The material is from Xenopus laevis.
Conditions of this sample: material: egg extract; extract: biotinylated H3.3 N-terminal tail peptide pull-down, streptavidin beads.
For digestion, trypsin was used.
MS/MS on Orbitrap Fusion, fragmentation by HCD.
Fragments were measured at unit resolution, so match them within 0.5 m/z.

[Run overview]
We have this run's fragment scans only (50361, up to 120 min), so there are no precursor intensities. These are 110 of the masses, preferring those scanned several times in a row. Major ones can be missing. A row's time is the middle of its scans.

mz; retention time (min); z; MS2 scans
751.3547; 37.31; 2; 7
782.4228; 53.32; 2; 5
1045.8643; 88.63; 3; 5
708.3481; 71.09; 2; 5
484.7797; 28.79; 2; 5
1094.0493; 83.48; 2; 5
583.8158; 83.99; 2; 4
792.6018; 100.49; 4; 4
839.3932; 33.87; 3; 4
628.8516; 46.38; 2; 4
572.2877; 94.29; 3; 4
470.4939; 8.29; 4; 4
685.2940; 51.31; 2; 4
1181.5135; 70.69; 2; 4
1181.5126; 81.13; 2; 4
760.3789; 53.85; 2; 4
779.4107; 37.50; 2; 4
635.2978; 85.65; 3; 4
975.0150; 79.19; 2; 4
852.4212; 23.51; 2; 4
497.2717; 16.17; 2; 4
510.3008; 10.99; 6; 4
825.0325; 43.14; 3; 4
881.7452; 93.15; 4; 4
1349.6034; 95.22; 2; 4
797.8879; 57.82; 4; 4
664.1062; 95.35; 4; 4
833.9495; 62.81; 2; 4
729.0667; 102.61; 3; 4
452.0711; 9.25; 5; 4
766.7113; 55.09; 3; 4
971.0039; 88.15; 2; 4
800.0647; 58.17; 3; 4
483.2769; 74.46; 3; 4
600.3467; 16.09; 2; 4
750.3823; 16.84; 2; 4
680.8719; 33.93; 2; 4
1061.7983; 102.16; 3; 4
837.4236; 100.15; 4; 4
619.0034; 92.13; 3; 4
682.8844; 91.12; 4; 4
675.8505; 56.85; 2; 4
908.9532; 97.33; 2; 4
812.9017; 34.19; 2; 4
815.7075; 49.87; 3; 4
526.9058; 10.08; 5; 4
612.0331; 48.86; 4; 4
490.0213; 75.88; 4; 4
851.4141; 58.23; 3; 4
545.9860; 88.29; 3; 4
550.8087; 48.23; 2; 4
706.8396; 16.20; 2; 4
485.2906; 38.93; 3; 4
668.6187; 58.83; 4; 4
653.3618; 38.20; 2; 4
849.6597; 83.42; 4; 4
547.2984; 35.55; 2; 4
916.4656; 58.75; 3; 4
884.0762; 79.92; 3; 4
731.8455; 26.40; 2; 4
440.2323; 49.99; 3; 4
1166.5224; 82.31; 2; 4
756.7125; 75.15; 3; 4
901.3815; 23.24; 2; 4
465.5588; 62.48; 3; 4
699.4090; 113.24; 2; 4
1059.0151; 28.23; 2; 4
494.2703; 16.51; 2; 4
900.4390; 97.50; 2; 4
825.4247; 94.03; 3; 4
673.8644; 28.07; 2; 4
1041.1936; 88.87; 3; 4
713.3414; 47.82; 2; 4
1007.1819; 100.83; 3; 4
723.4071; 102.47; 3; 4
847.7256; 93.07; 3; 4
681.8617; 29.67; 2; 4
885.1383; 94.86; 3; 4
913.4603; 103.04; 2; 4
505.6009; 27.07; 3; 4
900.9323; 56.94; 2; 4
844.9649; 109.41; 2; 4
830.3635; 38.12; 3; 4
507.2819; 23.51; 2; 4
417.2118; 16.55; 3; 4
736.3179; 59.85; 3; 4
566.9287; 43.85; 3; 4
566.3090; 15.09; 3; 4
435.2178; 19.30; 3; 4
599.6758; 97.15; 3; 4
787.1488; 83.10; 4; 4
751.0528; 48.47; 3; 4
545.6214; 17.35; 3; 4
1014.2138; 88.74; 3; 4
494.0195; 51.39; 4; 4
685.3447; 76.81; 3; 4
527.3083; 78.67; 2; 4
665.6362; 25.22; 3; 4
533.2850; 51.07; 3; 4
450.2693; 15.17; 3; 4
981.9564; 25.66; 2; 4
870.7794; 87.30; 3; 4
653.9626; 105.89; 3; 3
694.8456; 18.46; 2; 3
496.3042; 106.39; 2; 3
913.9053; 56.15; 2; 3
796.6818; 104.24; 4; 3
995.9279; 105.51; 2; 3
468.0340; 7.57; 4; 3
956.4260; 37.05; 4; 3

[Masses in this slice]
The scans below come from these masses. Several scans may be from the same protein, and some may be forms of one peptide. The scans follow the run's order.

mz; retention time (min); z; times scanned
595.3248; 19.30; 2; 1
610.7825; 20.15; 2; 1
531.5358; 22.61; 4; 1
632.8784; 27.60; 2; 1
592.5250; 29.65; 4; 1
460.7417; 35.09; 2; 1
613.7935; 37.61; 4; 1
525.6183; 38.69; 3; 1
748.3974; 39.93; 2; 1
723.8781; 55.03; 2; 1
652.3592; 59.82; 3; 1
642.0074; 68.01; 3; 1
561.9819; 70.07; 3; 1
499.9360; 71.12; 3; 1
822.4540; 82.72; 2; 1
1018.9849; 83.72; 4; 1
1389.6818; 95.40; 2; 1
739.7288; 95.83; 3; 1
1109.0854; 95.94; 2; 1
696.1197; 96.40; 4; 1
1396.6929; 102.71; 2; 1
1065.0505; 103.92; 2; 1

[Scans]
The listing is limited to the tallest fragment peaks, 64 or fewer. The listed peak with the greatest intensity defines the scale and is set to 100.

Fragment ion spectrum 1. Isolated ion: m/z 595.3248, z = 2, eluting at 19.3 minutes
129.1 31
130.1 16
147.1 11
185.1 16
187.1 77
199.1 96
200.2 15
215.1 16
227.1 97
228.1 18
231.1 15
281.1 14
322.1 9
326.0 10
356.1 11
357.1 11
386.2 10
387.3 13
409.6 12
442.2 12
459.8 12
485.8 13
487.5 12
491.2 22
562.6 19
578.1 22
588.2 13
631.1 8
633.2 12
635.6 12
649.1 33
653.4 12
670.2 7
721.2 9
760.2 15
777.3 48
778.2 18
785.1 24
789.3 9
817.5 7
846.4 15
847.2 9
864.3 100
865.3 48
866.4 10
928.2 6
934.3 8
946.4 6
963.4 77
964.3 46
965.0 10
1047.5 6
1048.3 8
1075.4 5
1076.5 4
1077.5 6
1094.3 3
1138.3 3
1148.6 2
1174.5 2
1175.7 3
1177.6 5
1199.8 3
Best hit: LLVSGAASSQEK
Match confidence: high, 99%
From: Talin-2 isoform X1 (LOC108712994, A0A8J1MTH5)
Peak identities: y1-H2O at 129.1, y1 at 147.1, a2 at 199.1, b2 at 227.1, b3 at 326.0, a5 at 442.2, y4 at 491.2, y5 at 578.1, y6 at 649.1, y8-NH3 at 760.2, y8 at 777.3, y8 isotope at 778.2, y9-H2O at 846.4, y9-H2O isotope at 847.2, y9 at 864.3, y9 isotope at 865.3, y10-NH3 at 946.4, y10 at 963.4, y10 isotope at 964.3

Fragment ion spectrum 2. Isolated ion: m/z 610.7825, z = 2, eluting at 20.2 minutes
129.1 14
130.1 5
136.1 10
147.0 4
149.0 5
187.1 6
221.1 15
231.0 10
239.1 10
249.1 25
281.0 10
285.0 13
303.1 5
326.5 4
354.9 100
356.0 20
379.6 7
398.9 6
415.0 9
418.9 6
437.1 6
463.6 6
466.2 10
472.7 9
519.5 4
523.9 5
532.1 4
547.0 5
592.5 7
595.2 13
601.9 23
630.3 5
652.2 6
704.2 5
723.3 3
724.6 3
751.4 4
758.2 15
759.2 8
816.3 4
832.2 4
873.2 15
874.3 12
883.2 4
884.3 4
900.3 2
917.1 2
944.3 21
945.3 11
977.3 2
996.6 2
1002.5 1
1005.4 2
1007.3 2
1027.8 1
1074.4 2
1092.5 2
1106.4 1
Best hit: EFADYEYRK
Match confidence: high, 99%
From: Protein LSM14 homolog A-A (lsm14a-a, A0A8M2)
Peak identities: y1-H2O at 129.1, imm Y at 136.1, y1 at 147.0, a2 at 249.1, y2 at 303.1, y5 2+ at 379.6, y6 2+ at 437.1, y7-H2O 2+ at 463.6, y3 at 466.2, y7 2+ at 472.7, y4 at 595.2, p-H2O 2+ at 601.9, y5 at 758.2, y5 isotope at 759.2, y6 at 873.2, b7-H2O at 900.3, y7 at 944.3, y7 isotope at 945.3

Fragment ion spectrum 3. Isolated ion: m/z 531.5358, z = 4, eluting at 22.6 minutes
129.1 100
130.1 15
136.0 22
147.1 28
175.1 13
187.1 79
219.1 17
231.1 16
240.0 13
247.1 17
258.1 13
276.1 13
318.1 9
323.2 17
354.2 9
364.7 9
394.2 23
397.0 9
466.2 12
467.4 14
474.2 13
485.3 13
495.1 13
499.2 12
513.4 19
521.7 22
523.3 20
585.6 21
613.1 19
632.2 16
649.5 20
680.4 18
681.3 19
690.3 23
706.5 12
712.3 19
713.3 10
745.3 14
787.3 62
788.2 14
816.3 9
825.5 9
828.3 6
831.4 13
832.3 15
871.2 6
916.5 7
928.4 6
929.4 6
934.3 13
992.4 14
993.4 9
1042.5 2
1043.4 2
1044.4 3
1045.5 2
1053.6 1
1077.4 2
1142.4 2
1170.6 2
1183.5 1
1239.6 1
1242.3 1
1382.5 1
Best hit: KESDIRGQQQQLVESLHK
Match confidence: high, 99%
From: 54 kDa nucleoporin (nup54.S, A0A8J1LKZ2)
Peak identities: y1-H2O at 129.1, y1 at 147.1, b2-H2O at 240.0, b2 at 258.1, y3 at 397.0, y4-H2O at 466.2, b9 2+ at 521.7, b10 2+ at 585.6, y5 at 613.1, b12 2+ at 706.5, y6 at 712.3, y6 isotope at 713.3, y7 at 825.5, y14 2+ at 832.3, b9 at 1042.5, b9 isotope at 1043.4, b10 at 1170.6

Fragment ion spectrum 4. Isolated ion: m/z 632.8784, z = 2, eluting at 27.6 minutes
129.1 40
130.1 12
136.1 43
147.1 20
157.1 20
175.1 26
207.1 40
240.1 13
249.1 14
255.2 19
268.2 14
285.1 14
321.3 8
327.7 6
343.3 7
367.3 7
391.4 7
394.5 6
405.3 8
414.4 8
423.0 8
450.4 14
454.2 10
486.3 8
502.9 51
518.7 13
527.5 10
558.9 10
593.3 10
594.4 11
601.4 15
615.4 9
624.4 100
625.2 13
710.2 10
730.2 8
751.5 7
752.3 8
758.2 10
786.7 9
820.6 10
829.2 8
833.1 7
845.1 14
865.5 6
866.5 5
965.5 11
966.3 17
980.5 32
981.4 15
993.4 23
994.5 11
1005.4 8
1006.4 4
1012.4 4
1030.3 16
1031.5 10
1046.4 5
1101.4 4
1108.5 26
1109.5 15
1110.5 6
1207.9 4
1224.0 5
Best hit: RQPVLSALQPR
Match confidence: high, 99%
From: Protein LSM14 homolog A-A (lsm14a-a, A0A8M2)
Peak identities: a1 at 129.1, y1-H2O at 157.1, y1 at 175.1, b2-NH3 at 268.2, b2 at 285.1, b5 at 594.4, b7 at 752.3, a9 at 965.5, y9 at 980.5, y9 isotope at 981.4, b9 at 993.4, b9 isotope at 994.5, y10 at 1108.5, y10 isotope at 1109.5

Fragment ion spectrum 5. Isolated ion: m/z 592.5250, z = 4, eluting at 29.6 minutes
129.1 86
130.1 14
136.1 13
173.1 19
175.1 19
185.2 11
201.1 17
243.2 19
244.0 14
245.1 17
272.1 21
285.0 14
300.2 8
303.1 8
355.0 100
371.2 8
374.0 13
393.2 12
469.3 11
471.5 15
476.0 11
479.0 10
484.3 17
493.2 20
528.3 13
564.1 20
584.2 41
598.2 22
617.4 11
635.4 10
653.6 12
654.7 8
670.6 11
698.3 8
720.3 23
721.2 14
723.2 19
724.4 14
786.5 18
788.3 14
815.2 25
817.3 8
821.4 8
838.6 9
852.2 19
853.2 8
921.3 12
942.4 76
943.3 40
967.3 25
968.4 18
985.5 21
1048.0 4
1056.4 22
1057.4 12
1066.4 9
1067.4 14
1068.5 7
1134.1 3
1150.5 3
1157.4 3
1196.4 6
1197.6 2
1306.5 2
Best hit: VKSPEGQAMDEEVDESGEFKR
Match confidence: high, 99%
From: LOC100037176 protein (LOC100037176, A2VD69)
Peak identities: y1 at 175.1, y2-H2O at 285.0, y2 at 303.1, y8 2+ at 484.3, b6 or y10 2+ at 598.2, a7 at 698.3, y12 2+ at 720.3, y6 at 723.2, y14 2+ at 821.4, y7 at 852.2, y7 isotope at 853.2, y8 at 967.3, y8 isotope at 968.4, y9 at 1066.4, y11-H2O at 1306.5

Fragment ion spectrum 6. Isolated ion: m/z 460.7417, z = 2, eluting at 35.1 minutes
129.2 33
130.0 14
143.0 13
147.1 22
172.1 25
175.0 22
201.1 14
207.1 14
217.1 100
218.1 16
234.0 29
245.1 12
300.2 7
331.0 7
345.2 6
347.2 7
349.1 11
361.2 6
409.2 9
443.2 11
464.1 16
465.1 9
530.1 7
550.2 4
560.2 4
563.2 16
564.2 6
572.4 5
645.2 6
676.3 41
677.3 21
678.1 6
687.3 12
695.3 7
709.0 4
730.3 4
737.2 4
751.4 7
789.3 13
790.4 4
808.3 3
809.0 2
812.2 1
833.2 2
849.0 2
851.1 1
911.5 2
Best hit: MILVDDSK
Match confidence: high, 99%
From: Talin-2 isoform X1 (LOC108712994, A0A8J1MTH5)
Peak identities: y1-H2O at 129.2, y1 at 147.1, a2 at 217.1, y2 at 234.0, b2 at 245.1, y3-H2O at 331.0, y3 at 349.1, y4 at 464.1, y5 at 563.2, y5 isotope at 564.2, y6 at 676.3, y6 isotope at 677.3, b6 at 687.3, y7 at 789.3, y7 isotope at 790.4

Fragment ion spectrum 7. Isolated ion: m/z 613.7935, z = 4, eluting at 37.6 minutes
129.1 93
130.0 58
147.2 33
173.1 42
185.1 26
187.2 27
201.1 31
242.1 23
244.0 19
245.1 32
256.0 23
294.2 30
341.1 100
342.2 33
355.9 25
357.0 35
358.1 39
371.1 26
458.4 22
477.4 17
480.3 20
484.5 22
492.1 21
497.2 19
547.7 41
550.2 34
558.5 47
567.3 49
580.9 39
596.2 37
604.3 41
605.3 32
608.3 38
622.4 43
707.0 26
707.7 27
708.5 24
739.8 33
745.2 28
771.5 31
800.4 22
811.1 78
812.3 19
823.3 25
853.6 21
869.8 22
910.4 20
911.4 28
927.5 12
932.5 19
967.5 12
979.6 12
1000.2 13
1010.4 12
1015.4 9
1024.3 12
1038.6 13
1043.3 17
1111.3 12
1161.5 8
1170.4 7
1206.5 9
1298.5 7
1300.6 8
Best hit: IKVKSPEGQAMDEEVDESGEFK
Match confidence: high, 99%
From: LOC100037176 protein (LOC100037176, A2VD69)
Peak identities: y1-H2O at 129.1, y1 at 147.2, b2 at 242.1, y2 at 294.2, b3 at 341.1, y4 at 480.3, b9 2+ at 484.5, y5 at 567.3, y12 2+ or b13 2+ at 707.7, y7 at 811.1, y7 isotope at 812.3, y8 at 910.4, b9 at 967.5, b19 2+ at 1015.4, b10 at 1038.6, y21 2+ at 1170.4

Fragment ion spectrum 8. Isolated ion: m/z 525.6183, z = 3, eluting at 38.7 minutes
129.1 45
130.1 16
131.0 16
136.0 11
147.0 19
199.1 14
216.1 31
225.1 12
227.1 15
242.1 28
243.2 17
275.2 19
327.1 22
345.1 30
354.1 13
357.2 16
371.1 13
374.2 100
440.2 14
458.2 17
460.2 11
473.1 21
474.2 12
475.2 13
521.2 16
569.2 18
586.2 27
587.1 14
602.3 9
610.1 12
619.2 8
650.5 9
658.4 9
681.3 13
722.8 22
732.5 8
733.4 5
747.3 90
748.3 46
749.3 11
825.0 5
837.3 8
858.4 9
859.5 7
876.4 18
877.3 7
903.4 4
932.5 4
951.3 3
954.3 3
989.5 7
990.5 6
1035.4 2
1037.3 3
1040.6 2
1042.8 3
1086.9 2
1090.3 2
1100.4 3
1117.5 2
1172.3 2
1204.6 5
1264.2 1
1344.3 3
Best hit: LQESQLEPEFVKK
Match confidence: high, 99%
From: LOC100037176 protein (LOC100037176, A2VD69)
Peak identities: y1-H2O at 129.1, y1 at 147.0, b2-NH3 at 225.1, b2 at 242.1, y2 at 275.2, b3-NH3 at 354.1, y3-NH3 at 357.2, b3 at 371.1, y3 at 374.2, b4-H2O at 440.2, b4 at 458.2, y4 at 521.2, b5-NH3 at 569.2, b5 at 586.2, b5 isotope at 587.1, y5 or b11 2+ at 650.5, y11-H2O 2+ at 658.4, b6-H2O at 681.3, y12-NH3 2+ or y12-H2O 2+ at 722.8, y6 at 747.3, y6 isotope at 748.3, y7-H2O at 858.4, y7 at 876.4, y7 isotope at 877.3, y8 at 989.5, y8 isotope at 990.5, b9-NH3 at 1037.3, y9 at 1117.5, y10 at 1204.6

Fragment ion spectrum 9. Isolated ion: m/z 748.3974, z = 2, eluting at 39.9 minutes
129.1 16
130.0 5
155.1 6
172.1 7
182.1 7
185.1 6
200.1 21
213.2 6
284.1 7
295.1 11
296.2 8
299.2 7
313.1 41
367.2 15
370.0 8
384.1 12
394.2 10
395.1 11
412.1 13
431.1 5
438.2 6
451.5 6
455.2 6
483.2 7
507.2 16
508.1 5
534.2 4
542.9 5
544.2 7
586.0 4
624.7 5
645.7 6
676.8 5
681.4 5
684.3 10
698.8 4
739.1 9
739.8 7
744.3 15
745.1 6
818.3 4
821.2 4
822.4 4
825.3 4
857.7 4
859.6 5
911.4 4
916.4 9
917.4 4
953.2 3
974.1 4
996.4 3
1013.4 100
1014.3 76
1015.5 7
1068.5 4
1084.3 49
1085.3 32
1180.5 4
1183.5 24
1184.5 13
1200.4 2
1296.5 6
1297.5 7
Best hit: QALVAPGDAEIQQR
Match confidence: high, 99%
From: Talin-2 isoform X1 (LOC108712994, A0A8J1MTH5)
Peak identities: a2 at 172.1, b2-H2O at 182.1, b2 at 200.1, b3-H2O at 295.1, b3 at 313.1, a4 at 384.1, b4-H2O at 394.2, b4-NH3 at 395.1, b4 at 412.1, y3 at 431.1, a5 at 455.2, b5 at 483.2, y9 2+ at 507.2, y4 at 544.2, y13 2+ at 684.3, p-H2O 2+ at 739.1, y6 at 744.3, y6 isotope at 745.1, y8 at 916.4, y8 isotope at 917.4, y9-NH3 at 996.4, y9 at 1013.4, y9 isotope at 1014.3, y10 at 1084.3, y10 isotope at 1085.3, y11 at 1183.5, y11 isotope at 1184.5, y12 at 1296.5

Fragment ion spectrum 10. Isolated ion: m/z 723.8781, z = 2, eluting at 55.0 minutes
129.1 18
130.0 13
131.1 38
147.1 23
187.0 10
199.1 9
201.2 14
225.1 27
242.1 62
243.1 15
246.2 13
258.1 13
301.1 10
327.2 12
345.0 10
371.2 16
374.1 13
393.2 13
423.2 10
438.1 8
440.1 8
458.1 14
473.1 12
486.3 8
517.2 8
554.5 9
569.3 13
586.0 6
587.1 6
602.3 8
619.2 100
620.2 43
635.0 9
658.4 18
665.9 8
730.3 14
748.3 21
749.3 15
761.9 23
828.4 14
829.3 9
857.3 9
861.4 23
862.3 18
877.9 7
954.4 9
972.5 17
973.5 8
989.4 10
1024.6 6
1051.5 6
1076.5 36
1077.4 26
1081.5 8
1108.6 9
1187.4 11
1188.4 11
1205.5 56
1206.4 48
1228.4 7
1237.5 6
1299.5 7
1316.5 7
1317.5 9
Compared with scan 8, the neutral mass is about 128.09 Da lighter. The peaks in common include scan 8's b2, b3, b4 and y1. Moved by the same mass: scan 8's y3 to 246.2 (y2 here), y4 to 393.2 (y3 here), y6 to 619.2 (y5 here), y7 to 748.3 (y6 here), y8 to 861.4 (y7 here).
Best hit: LQESQLEPEFVK
Match confidence: high, 99%
From: LOC100037176 protein (LOC100037176, A2VD69)
Peak identities: y1-H2O at 129.1, y1 at 147.1, b2-NH3 at 225.1, b2 at 242.1, y2 at 246.2, b3 at 371.2, y3 at 393.2, b4-H2O at 440.1, b4 at 458.1, y8-H2O 2+ at 486.3, b5-NH3 at 569.3, y5-NH3 at 602.3, y5 at 619.2, y5 isotope at 620.2, y11-H2O 2+ at 658.4, y6-H2O at 730.3, y6 at 748.3, b7 at 828.4, b7 isotope at 829.3, y7 at 861.4, y8 at 989.4, y9 at 1076.5, y9 isotope at 1077.4, y10 at 1205.5, y10 isotope at 1206.4, y11-NH3 at 1316.5

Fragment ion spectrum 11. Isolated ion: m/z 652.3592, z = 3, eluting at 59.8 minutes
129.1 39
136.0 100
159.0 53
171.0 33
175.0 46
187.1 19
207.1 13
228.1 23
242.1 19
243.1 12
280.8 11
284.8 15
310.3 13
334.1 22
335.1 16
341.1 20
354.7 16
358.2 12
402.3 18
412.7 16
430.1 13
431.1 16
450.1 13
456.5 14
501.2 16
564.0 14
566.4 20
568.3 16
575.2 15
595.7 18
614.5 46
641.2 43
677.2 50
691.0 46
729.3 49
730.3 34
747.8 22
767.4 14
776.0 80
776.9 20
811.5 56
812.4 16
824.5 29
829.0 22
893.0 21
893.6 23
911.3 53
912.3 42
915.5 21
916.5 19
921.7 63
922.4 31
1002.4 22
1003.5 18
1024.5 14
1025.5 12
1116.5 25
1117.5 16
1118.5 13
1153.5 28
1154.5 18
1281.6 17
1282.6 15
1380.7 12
Best hit: LGYAGIVKEISFGTTKDR
Match confidence: high, 99%
From: T-complex protein 1 subunit epsilon (XELAEV_18000429mg, A0A974GZ61)
Peak identities: imm Y at 136.0, b2 at 171.0, y1 at 175.0, b3 at 334.1, y7 2+ at 412.7, y4-H2O at 501.2, b11 2+ at 566.4, y10-H2O 2+ at 568.3, b6 at 575.2, y16 3+ at 595.7, y11 2+ at 641.2, y6 at 677.2, y12 2+ at 691.0, y13 2+ at 747.8, y14 2+ at 776.0, y15 2+ at 811.5, y7 at 824.5, y16 2+ at 893.0, y8 at 911.3, y17 2+ at 921.7, y9 at 1024.5, y10 at 1153.5, y10 isotope at 1154.5, y11 at 1281.6, y11 isotope at 1282.6, y12 at 1380.7

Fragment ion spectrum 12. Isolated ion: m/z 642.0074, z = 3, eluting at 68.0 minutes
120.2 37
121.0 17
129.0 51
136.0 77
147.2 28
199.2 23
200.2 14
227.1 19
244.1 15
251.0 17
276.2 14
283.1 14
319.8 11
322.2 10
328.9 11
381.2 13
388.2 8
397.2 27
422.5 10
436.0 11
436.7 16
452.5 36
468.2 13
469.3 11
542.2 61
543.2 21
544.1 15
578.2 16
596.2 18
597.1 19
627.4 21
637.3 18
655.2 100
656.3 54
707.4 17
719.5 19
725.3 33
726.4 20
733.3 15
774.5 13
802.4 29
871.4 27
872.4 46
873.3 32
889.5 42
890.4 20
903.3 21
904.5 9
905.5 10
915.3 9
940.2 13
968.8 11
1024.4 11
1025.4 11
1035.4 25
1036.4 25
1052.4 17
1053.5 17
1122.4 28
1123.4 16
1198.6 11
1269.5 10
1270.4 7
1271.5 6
Best hit: RVGASALFSYFEQAHIK
Match confidence: high, 99%
From: 54 kDa nucleoporin (nup54.S, A0A8J1LKZ2)
Peak identities: imm F at 120.2, a1 or y1-H2O at 129.0, imm Y at 136.0, y1 at 147.2, y3 2+ at 199.2, y3 at 397.2, y4 at 468.2, b6 at 542.2, b6 isotope at 543.2, y5-H2O at 578.2, y5 at 596.2, b7-H2O at 637.3, b7 at 655.2, b7 isotope at 656.3, y6 at 725.3, y6 isotope at 726.4, b8 at 802.4, b9-H2O at 871.4, y7 at 872.4, y7 isotope at 873.3, b9 or b16 2+ at 889.5, y8 at 1035.4, b10 at 1052.4, y9 at 1122.4, y9 isotope at 1123.4, y10 at 1269.5, y10 isotope at 1270.4

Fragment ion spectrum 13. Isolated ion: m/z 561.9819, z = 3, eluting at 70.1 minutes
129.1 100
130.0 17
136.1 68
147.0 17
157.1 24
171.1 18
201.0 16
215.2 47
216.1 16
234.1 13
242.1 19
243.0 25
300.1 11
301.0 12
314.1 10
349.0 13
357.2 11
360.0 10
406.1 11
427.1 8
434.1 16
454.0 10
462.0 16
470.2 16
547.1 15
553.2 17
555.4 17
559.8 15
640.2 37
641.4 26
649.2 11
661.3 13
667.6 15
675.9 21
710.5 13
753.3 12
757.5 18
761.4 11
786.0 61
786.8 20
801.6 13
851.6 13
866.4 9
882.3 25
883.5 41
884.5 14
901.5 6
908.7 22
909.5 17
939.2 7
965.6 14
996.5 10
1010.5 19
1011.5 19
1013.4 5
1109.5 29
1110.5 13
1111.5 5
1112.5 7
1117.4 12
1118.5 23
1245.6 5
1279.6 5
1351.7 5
Compared with scan 11, the neutral mass is about 271.13 Da lighter. Shared peaks include scan 11's b2. Shifted by that mass: scan 11's y6 to 406.1 (y4 here), y7 to 553.2 (y5 here), y8 to 640.2 (y6 here), y9 to 753.3 (y7 here), y10 to 882.3 (y8 here).
Best hit: LGYAGIVKEISFGTTK
Match confidence: high, 99%
From: T-complex protein 1 subunit epsilon (XELAEV_18000429mg, A0A974GZ61)
Peak identities: y1-H2O at 129.1, imm Y at 136.1, y1 at 147.0, b2 at 171.1, y3 at 349.0, y4 at 406.1, a5 at 434.1, b5 at 462.0, y5 at 553.2, y10 2+ at 555.4, y6 at 640.2, y13 2+ at 675.9, y7 at 753.3, y14 2+ at 757.5, y15 2+ at 786.0, y8 at 882.3, y9 at 1010.5, y10 at 1109.5, y10 isotope at 1110.5, y12 at 1279.6

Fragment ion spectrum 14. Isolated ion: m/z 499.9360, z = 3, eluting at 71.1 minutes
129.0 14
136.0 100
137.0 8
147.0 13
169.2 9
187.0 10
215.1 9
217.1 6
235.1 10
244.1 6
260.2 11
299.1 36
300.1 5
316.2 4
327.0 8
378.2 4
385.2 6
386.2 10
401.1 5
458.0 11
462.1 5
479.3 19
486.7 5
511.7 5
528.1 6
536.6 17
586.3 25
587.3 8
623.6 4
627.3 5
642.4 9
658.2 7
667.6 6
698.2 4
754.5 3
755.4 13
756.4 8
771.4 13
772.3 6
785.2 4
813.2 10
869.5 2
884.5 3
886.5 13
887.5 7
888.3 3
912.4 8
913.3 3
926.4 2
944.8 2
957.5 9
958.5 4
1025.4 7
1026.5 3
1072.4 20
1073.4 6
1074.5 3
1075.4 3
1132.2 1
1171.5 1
Best hit: YYVDADLLREIK
Match confidence: high, 99%
From: 54 kDa nucleoporin (nup54.S, A0A8J1LKZ2)
Peak identities: y1-H2O at 129.0, imm Y at 136.0, y1 at 147.0, y2 at 260.2, a2 at 299.1, b2 at 327.0, y6 2+ at 386.2, y8 2+ at 479.3, y9 2+ at 536.6, y10 2+ at 586.3, y5 at 658.2, y6 at 771.4, y6 isotope at 772.3, y7 at 886.5, y7 isotope at 887.5, y8 at 957.5, y8 isotope at 958.5, y9 at 1072.4, y9 isotope at 1073.4, y10 at 1171.5

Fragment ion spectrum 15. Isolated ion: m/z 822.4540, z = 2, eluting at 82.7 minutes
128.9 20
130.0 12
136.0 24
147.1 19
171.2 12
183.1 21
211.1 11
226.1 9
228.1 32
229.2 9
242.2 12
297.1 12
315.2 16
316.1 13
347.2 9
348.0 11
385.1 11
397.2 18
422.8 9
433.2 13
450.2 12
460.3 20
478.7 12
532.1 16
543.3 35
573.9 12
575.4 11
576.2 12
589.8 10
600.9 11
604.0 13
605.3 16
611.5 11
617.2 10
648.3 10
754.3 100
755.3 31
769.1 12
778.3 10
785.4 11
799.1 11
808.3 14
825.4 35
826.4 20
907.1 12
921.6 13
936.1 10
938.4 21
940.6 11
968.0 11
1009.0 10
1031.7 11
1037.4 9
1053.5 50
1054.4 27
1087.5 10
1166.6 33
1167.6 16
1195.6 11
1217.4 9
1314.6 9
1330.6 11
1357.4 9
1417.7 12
Best hit: LNSYLDLAPNPSLVK
Match confidence: high, 99%
From: LOC495502 protein (LOC495502, Q3B8L5)
Peak identities: y1-H2O at 128.9, imm Y at 136.0, y1 at 147.1, b2 or y2-H2O at 228.1, b3-H2O at 297.1, b3 at 315.2, y5 at 543.3, y7 at 754.3, y7 isotope at 755.3, y8 at 825.4, y8 isotope at 826.4, y9 at 938.4, y10 at 1053.5, y10 isotope at 1054.4, y11 at 1166.6, y11 isotope at 1167.6

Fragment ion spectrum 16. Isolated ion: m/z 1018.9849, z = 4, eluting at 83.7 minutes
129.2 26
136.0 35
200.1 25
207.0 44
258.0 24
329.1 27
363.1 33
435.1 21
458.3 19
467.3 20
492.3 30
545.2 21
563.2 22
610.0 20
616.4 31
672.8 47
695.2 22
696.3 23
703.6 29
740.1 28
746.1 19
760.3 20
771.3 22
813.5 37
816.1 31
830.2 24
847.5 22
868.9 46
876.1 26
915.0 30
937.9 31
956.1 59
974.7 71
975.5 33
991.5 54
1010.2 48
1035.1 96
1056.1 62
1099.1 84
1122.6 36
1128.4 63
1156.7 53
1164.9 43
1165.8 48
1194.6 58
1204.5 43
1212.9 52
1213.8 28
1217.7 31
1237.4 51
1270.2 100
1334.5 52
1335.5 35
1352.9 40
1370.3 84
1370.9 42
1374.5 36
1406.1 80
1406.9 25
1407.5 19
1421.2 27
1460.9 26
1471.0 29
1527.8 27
Best hit: SFQEAQSELNQAAEDLNQSAGEVVHASRGQSGELAAASGK with an M+1 precursor
Match confidence: very low, 35%
Also possible: SFQEAQSELNQAAEDLN[Deamidated]QSAGEVVHASRGQSGELAAASGK [very low, 30%]; SFQEAQSELN[Deamidated]QAAEDLNQSAGEVVHASRGQSGELAAASGK [very low, 10%]; SFQEAQSELNQ[Deamidated]AAEDLNQSAGEVVHASRGQSGELAAASGK [very low, 5%]; another sequence or form [very low, 20%]
From: Talin-2 isoform X1 (LOC108712994, A0A8J1MTH5), if the peptide is right
Peak identities (top candidate): y1-H2O at 129.2, a2 at 207.0, b3 at 363.1, b4 at 492.3, b5-H2O at 545.2, b5 at 563.2, y13 2+ at 616.4, y8 at 746.1, b7-H2O at 760.3, y24 3+ at 771.3, y17 2+ at 813.5, y20 2+ at 956.1, y21 2+ at 991.5, y22 2+ at 1035.1, y32 3+ at 1056.1, y23 2+ or y33 3+ at 1099.1, b22-H2O 2+ at 1165.8, y36 3+ at 1194.6, y25 2+ at 1212.9, y37 3+ at 1237.4, y26 2+ at 1270.2, y27 2+ at 1334.5, y28 2+ at 1370.3, y29 2+ at 1406.1, b27 2+ at 1421.2, y30-H2O 2+ at 1460.9, b29 2+ at 1527.8

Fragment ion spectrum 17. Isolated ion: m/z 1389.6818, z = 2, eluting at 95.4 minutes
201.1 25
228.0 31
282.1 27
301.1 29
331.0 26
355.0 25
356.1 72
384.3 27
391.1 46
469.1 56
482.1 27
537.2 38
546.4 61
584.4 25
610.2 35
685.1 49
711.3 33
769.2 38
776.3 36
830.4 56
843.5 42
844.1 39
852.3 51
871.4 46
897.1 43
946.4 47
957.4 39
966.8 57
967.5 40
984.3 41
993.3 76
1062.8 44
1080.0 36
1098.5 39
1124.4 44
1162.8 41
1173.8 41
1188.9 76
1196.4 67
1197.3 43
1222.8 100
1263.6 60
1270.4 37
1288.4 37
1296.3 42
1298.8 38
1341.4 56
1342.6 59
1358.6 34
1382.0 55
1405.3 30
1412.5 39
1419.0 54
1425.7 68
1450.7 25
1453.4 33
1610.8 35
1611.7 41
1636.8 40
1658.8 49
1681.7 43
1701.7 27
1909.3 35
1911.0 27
Best hit: SVTNPEELGGLASQVTSDYGNLSVQGR
Match confidence: fairly high, 90%
From: a variant or close relative of Talin-2 isoform X1 (LOC108712994, A0A8J1MTH5)
Peak identities: b4-H2O at 384.3, b5-NH3 at 482.1, y5 at 546.4, b6-H2O at 610.2, y8 at 830.4, b8-H2O at 852.3, b10 at 984.3, y9 at 993.3, y23 2+ at 1188.9, y12 or y25 2+ at 1296.3, y15 at 1610.8, y15 isotope at 1611.7, y16 at 1681.7

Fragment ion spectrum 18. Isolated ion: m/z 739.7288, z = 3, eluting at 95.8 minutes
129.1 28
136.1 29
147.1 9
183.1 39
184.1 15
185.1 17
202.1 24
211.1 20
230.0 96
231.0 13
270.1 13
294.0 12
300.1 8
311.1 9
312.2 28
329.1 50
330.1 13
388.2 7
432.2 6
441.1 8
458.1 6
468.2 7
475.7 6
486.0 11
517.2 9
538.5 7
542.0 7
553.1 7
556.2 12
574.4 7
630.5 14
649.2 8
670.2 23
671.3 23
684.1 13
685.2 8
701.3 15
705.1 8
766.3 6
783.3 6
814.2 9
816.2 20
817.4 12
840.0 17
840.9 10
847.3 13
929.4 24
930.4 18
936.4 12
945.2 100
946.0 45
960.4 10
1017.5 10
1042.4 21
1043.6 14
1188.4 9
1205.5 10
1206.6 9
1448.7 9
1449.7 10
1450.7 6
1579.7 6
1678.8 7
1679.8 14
Best hit: NDVPITEDQYLLDALELKK
Match confidence: high, 99%
From: LOC100037176 protein (LOC100037176, A2VD69)
Peak identities: y1-H2O at 129.1, imm Y at 136.1, y1 at 147.1, b2 at 230.0, b5 2+ at 270.1, b3-H2O at 311.1, b3 at 329.1, y3 at 388.2, y4 at 517.2, y16 3+ or y5 at 630.5, y6 at 701.3, y7 at 816.2, y7 isotope at 817.4, y14 2+ at 840.0, y8 at 929.4, y8 isotope at 930.4, y16 2+ at 945.2, y9 at 1042.4, y9 isotope at 1043.6, y10 at 1205.5, y10 isotope at 1206.6, y12 at 1448.7, y12 isotope at 1449.7, y14 at 1678.8

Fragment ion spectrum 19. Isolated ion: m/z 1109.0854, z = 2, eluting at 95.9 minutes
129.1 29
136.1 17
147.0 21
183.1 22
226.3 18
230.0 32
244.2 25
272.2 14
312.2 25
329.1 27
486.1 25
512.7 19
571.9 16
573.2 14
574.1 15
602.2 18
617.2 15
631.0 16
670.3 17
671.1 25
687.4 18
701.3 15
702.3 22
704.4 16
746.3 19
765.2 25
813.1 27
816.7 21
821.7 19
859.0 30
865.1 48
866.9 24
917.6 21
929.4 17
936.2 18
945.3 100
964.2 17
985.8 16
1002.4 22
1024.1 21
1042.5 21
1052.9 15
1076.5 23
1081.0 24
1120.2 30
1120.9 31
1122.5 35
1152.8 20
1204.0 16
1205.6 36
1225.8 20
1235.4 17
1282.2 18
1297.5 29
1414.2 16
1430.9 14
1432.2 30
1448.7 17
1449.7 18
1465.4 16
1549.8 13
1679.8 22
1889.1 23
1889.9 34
Same neutral mass as scan 18, at another charge and at about the same time. Recurring here: scan 18's y1, y6, y7, y8, y9, y10, y12 and y16 2+.
Best hit: NDVPITEDQYLLDALELKK
Match confidence: high, 99%
From: LOC100037176 protein (LOC100037176, A2VD69)
Peak identities: y1-H2O at 129.1, imm Y at 136.1, y1 at 147.0, b2 at 230.0, b3-NH3 at 312.2, b3 at 329.1, y6 at 701.3, y7 at 816.7, y8 at 929.4, y16-H2O 2+ at 936.2, y16 2+ at 945.3, y9 at 1042.5, y10 at 1205.6, y12 at 1448.7, y12 isotope at 1449.7, y16 at 1889.1

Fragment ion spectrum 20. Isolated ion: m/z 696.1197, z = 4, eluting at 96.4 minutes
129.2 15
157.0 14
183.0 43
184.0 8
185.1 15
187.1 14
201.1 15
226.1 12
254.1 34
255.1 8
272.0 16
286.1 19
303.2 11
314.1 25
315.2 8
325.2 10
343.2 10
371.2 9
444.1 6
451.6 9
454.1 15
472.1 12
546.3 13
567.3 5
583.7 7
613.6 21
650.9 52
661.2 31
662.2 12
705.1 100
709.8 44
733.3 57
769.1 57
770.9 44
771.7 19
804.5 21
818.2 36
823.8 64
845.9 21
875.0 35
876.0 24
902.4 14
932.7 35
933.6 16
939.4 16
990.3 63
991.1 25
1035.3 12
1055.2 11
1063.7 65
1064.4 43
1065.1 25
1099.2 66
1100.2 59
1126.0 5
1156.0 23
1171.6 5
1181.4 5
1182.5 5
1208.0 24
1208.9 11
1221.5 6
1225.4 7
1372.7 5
Best hit: [Acetyl]-SALGTLAFDDYGRPFIIIKDQDRK
Match confidence: high, 99%
From: a variant or close relative of T-complex protein 1 subunit epsilon (XELAEV_18000429mg, A0A974GZ61)
Peak identities: y1-H2O at 129.2, b2 at 201.1, a3 or y2-NH3 at 286.1, y2 at 303.2, b3 at 314.1, a4 at 343.2, b4 at 371.2, a5 at 444.1, b5-H2O at 454.1, b5 at 472.1, y4 at 546.3, b6-H2O at 567.3, y14 3+ at 583.7, y5 at 661.2, y5 isotope at 662.2, b13 2+ at 705.1, y17 3+ at 709.8, y18 3+ at 733.3, y19 3+ at 770.9, y20 3+ at 804.5, y21 3+ at 823.8, y14 2+ at 875.0, y7 at 902.4, y15 2+ at 932.7, y16 2+ at 990.3, y17 2+ at 1063.7, y18 2+ at 1099.2, y19 2+ at 1156.0, b21 2+ at 1182.5, y11 at 1372.7

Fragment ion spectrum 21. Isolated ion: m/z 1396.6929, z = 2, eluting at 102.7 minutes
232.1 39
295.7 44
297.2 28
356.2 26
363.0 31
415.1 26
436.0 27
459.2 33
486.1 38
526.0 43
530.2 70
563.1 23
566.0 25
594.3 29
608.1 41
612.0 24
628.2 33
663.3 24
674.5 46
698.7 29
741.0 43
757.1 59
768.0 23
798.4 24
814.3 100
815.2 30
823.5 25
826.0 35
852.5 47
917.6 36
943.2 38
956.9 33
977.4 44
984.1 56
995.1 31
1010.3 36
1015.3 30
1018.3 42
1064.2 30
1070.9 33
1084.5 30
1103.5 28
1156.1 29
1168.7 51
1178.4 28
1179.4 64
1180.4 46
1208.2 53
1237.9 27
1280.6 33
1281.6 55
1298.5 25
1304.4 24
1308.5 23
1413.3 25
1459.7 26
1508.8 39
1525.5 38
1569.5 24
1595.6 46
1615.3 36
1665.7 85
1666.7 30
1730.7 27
Best hit: SVTNPEELGSLASQVTSDYGNLAVQGR
Match confidence: fairly high, 90%
From: Talin-2 isoform X1 (LOC108712994, A0A8J1MTH5)
Peak identities: y2 at 232.1, y4 at 459.2, y5 at 530.2, b6 at 628.2, b7 at 757.1, y8 at 814.3, y8 isotope at 815.2, y9 at 977.4, y11 at 1179.4, y11 isotope at 1180.4, y12 at 1280.6, y16 at 1665.7, y16 isotope at 1666.7

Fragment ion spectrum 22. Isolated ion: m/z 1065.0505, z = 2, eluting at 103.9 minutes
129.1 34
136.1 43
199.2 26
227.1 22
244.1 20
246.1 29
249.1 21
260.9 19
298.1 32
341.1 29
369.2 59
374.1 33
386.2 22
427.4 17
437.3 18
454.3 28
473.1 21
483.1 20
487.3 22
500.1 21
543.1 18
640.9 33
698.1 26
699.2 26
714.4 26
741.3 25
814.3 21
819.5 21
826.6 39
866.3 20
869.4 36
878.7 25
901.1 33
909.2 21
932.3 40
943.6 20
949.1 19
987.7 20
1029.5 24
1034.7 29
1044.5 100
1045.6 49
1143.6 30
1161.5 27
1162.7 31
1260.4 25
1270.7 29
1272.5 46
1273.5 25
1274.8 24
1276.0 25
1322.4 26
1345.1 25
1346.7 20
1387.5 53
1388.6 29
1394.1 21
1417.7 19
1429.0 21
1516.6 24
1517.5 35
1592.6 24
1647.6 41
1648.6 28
Best hit: LLAALMEDEVGSGENLLGAAR
Match confidence: high, 99%
From: Talin-2 isoform X1 (LOC108712994, A0A8J1MTH5)
Peak identities: a2 at 199.2, b2 at 227.1, y2 at 246.1, b3 at 298.1, b4 at 369.2, y4 at 374.1, a5 at 454.3, y5 at 487.3, y7 at 714.4, y11 at 1044.5, y11 isotope at 1045.6, y12 at 1143.6, y13 at 1272.5, y13 isotope at 1273.5, y14 at 1387.5, y14 isotope at 1388.6, y15 at 1516.6, y16 at 1647.6, y16 isotope at 1648.6

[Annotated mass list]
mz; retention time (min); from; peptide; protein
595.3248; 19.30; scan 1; LLVSGAASSQEK; Talin-2 isoform X1 (A0A8J1MTH5)
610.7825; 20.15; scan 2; EFADYEYRK; lsm14a-a
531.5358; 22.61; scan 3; KESDIRGQQQQLVESLHK; nup54.S
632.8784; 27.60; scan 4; RQPVLSALQPR; lsm14a-a
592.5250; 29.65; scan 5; VKSPEGQAMDEEVDESGEFKR; LOC100037176 protein (A2VD69)
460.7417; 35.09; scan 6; MILVDDSK; Talin-2 isoform X1 (A0A8J1MTH5)
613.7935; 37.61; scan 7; IKVKSPEGQAMDEEVDESGEFK; LOC100037176 protein (A2VD69)
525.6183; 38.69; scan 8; LQESQLEPEFVKK; LOC100037176 protein (A2VD69)
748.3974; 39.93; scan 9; QALVAPGDAEIQQR; Talin-2 isoform X1 (A0A8J1MTH5)
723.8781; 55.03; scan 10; LQESQLEPEFVK; LOC100037176 protein (A2VD69)
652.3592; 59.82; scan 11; LGYAGIVKEISFGTTKDR; T-complex protein 1 subunit epsilon (A0A974GZ61)
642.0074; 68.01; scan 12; RVGASALFSYFEQAHIK; nup54.S
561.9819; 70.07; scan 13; LGYAGIVKEISFGTTK; T-complex protein 1 subunit epsilon (A0A974GZ61)
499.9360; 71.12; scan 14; YYVDADLLREIK; nup54.S
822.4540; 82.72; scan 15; LNSYLDLAPNPSLVK; LOC495502 protein (Q3B8L5)
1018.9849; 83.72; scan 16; SFQEAQSELNQAAEDLNQSAGEVVHASRGQSGELAAASGK with an M+1 precursor (only a guess); Talin-2 isoform X1 (A0A8J1MTH5), if the peptide is right
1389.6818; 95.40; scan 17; SVTNPEELGGLASQVTSDYGNLSVQGR; a variant or close relative of Talin-2 isoform X1 (A0A8J1MTH5)
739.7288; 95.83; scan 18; NDVPITEDQYLLDALELKK; LOC100037176 protein (A2VD69)
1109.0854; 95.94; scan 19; NDVPITEDQYLLDALELKK; LOC100037176 protein (A2VD69)
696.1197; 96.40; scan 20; [Acetyl]-SALGTLAFDDYGRPFIIIKDQDRK; a variant or close relative of T-complex protein 1 subunit epsilon (A0A974GZ61)
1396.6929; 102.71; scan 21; SVTNPEELGSLASQVTSDYGNLAVQGR; Talin-2 isoform X1 (A0A8J1MTH5)
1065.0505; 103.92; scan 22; LLAALMEDEVGSGENLLGAAR; Talin-2 isoform X1 (A0A8J1MTH5)

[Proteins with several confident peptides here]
- Scans 1, 6, 9, 17, 21 and 22: 6 peptides of Talin-2 isoform X1 (LOC108712994, A0A8J1MTH5) or of its close relatives. Scan 16 may belong here too.
- Scans 2 and 4: 2 peptides of Protein LSM14 homolog A-A (lsm14a-a, A0A8M2). These scans cover residues 263-273 and 457-465 of its 471 residues.
- Scans 3, 12 and 14: 3 peptides of 54 kDa nucleoporin (nup54.S, A0A8J1LKZ2). These scans cover residues 280-297, 337-353 and 535-546 of its 589 residues.
- Scans 5, 7, 8, 10, 18 and 19: 5 peptides of LOC100037176 protein (LOC100037176, A2VD69). These scans cover residues 147-169, 188-206 and 250-262 of its 611 residues.
- Scans 11, 13 and 20: 3 peptides of T-complex protein 1 subunit epsilon (XELAEV_18000429mg, A0A974GZ61) or of its close relatives.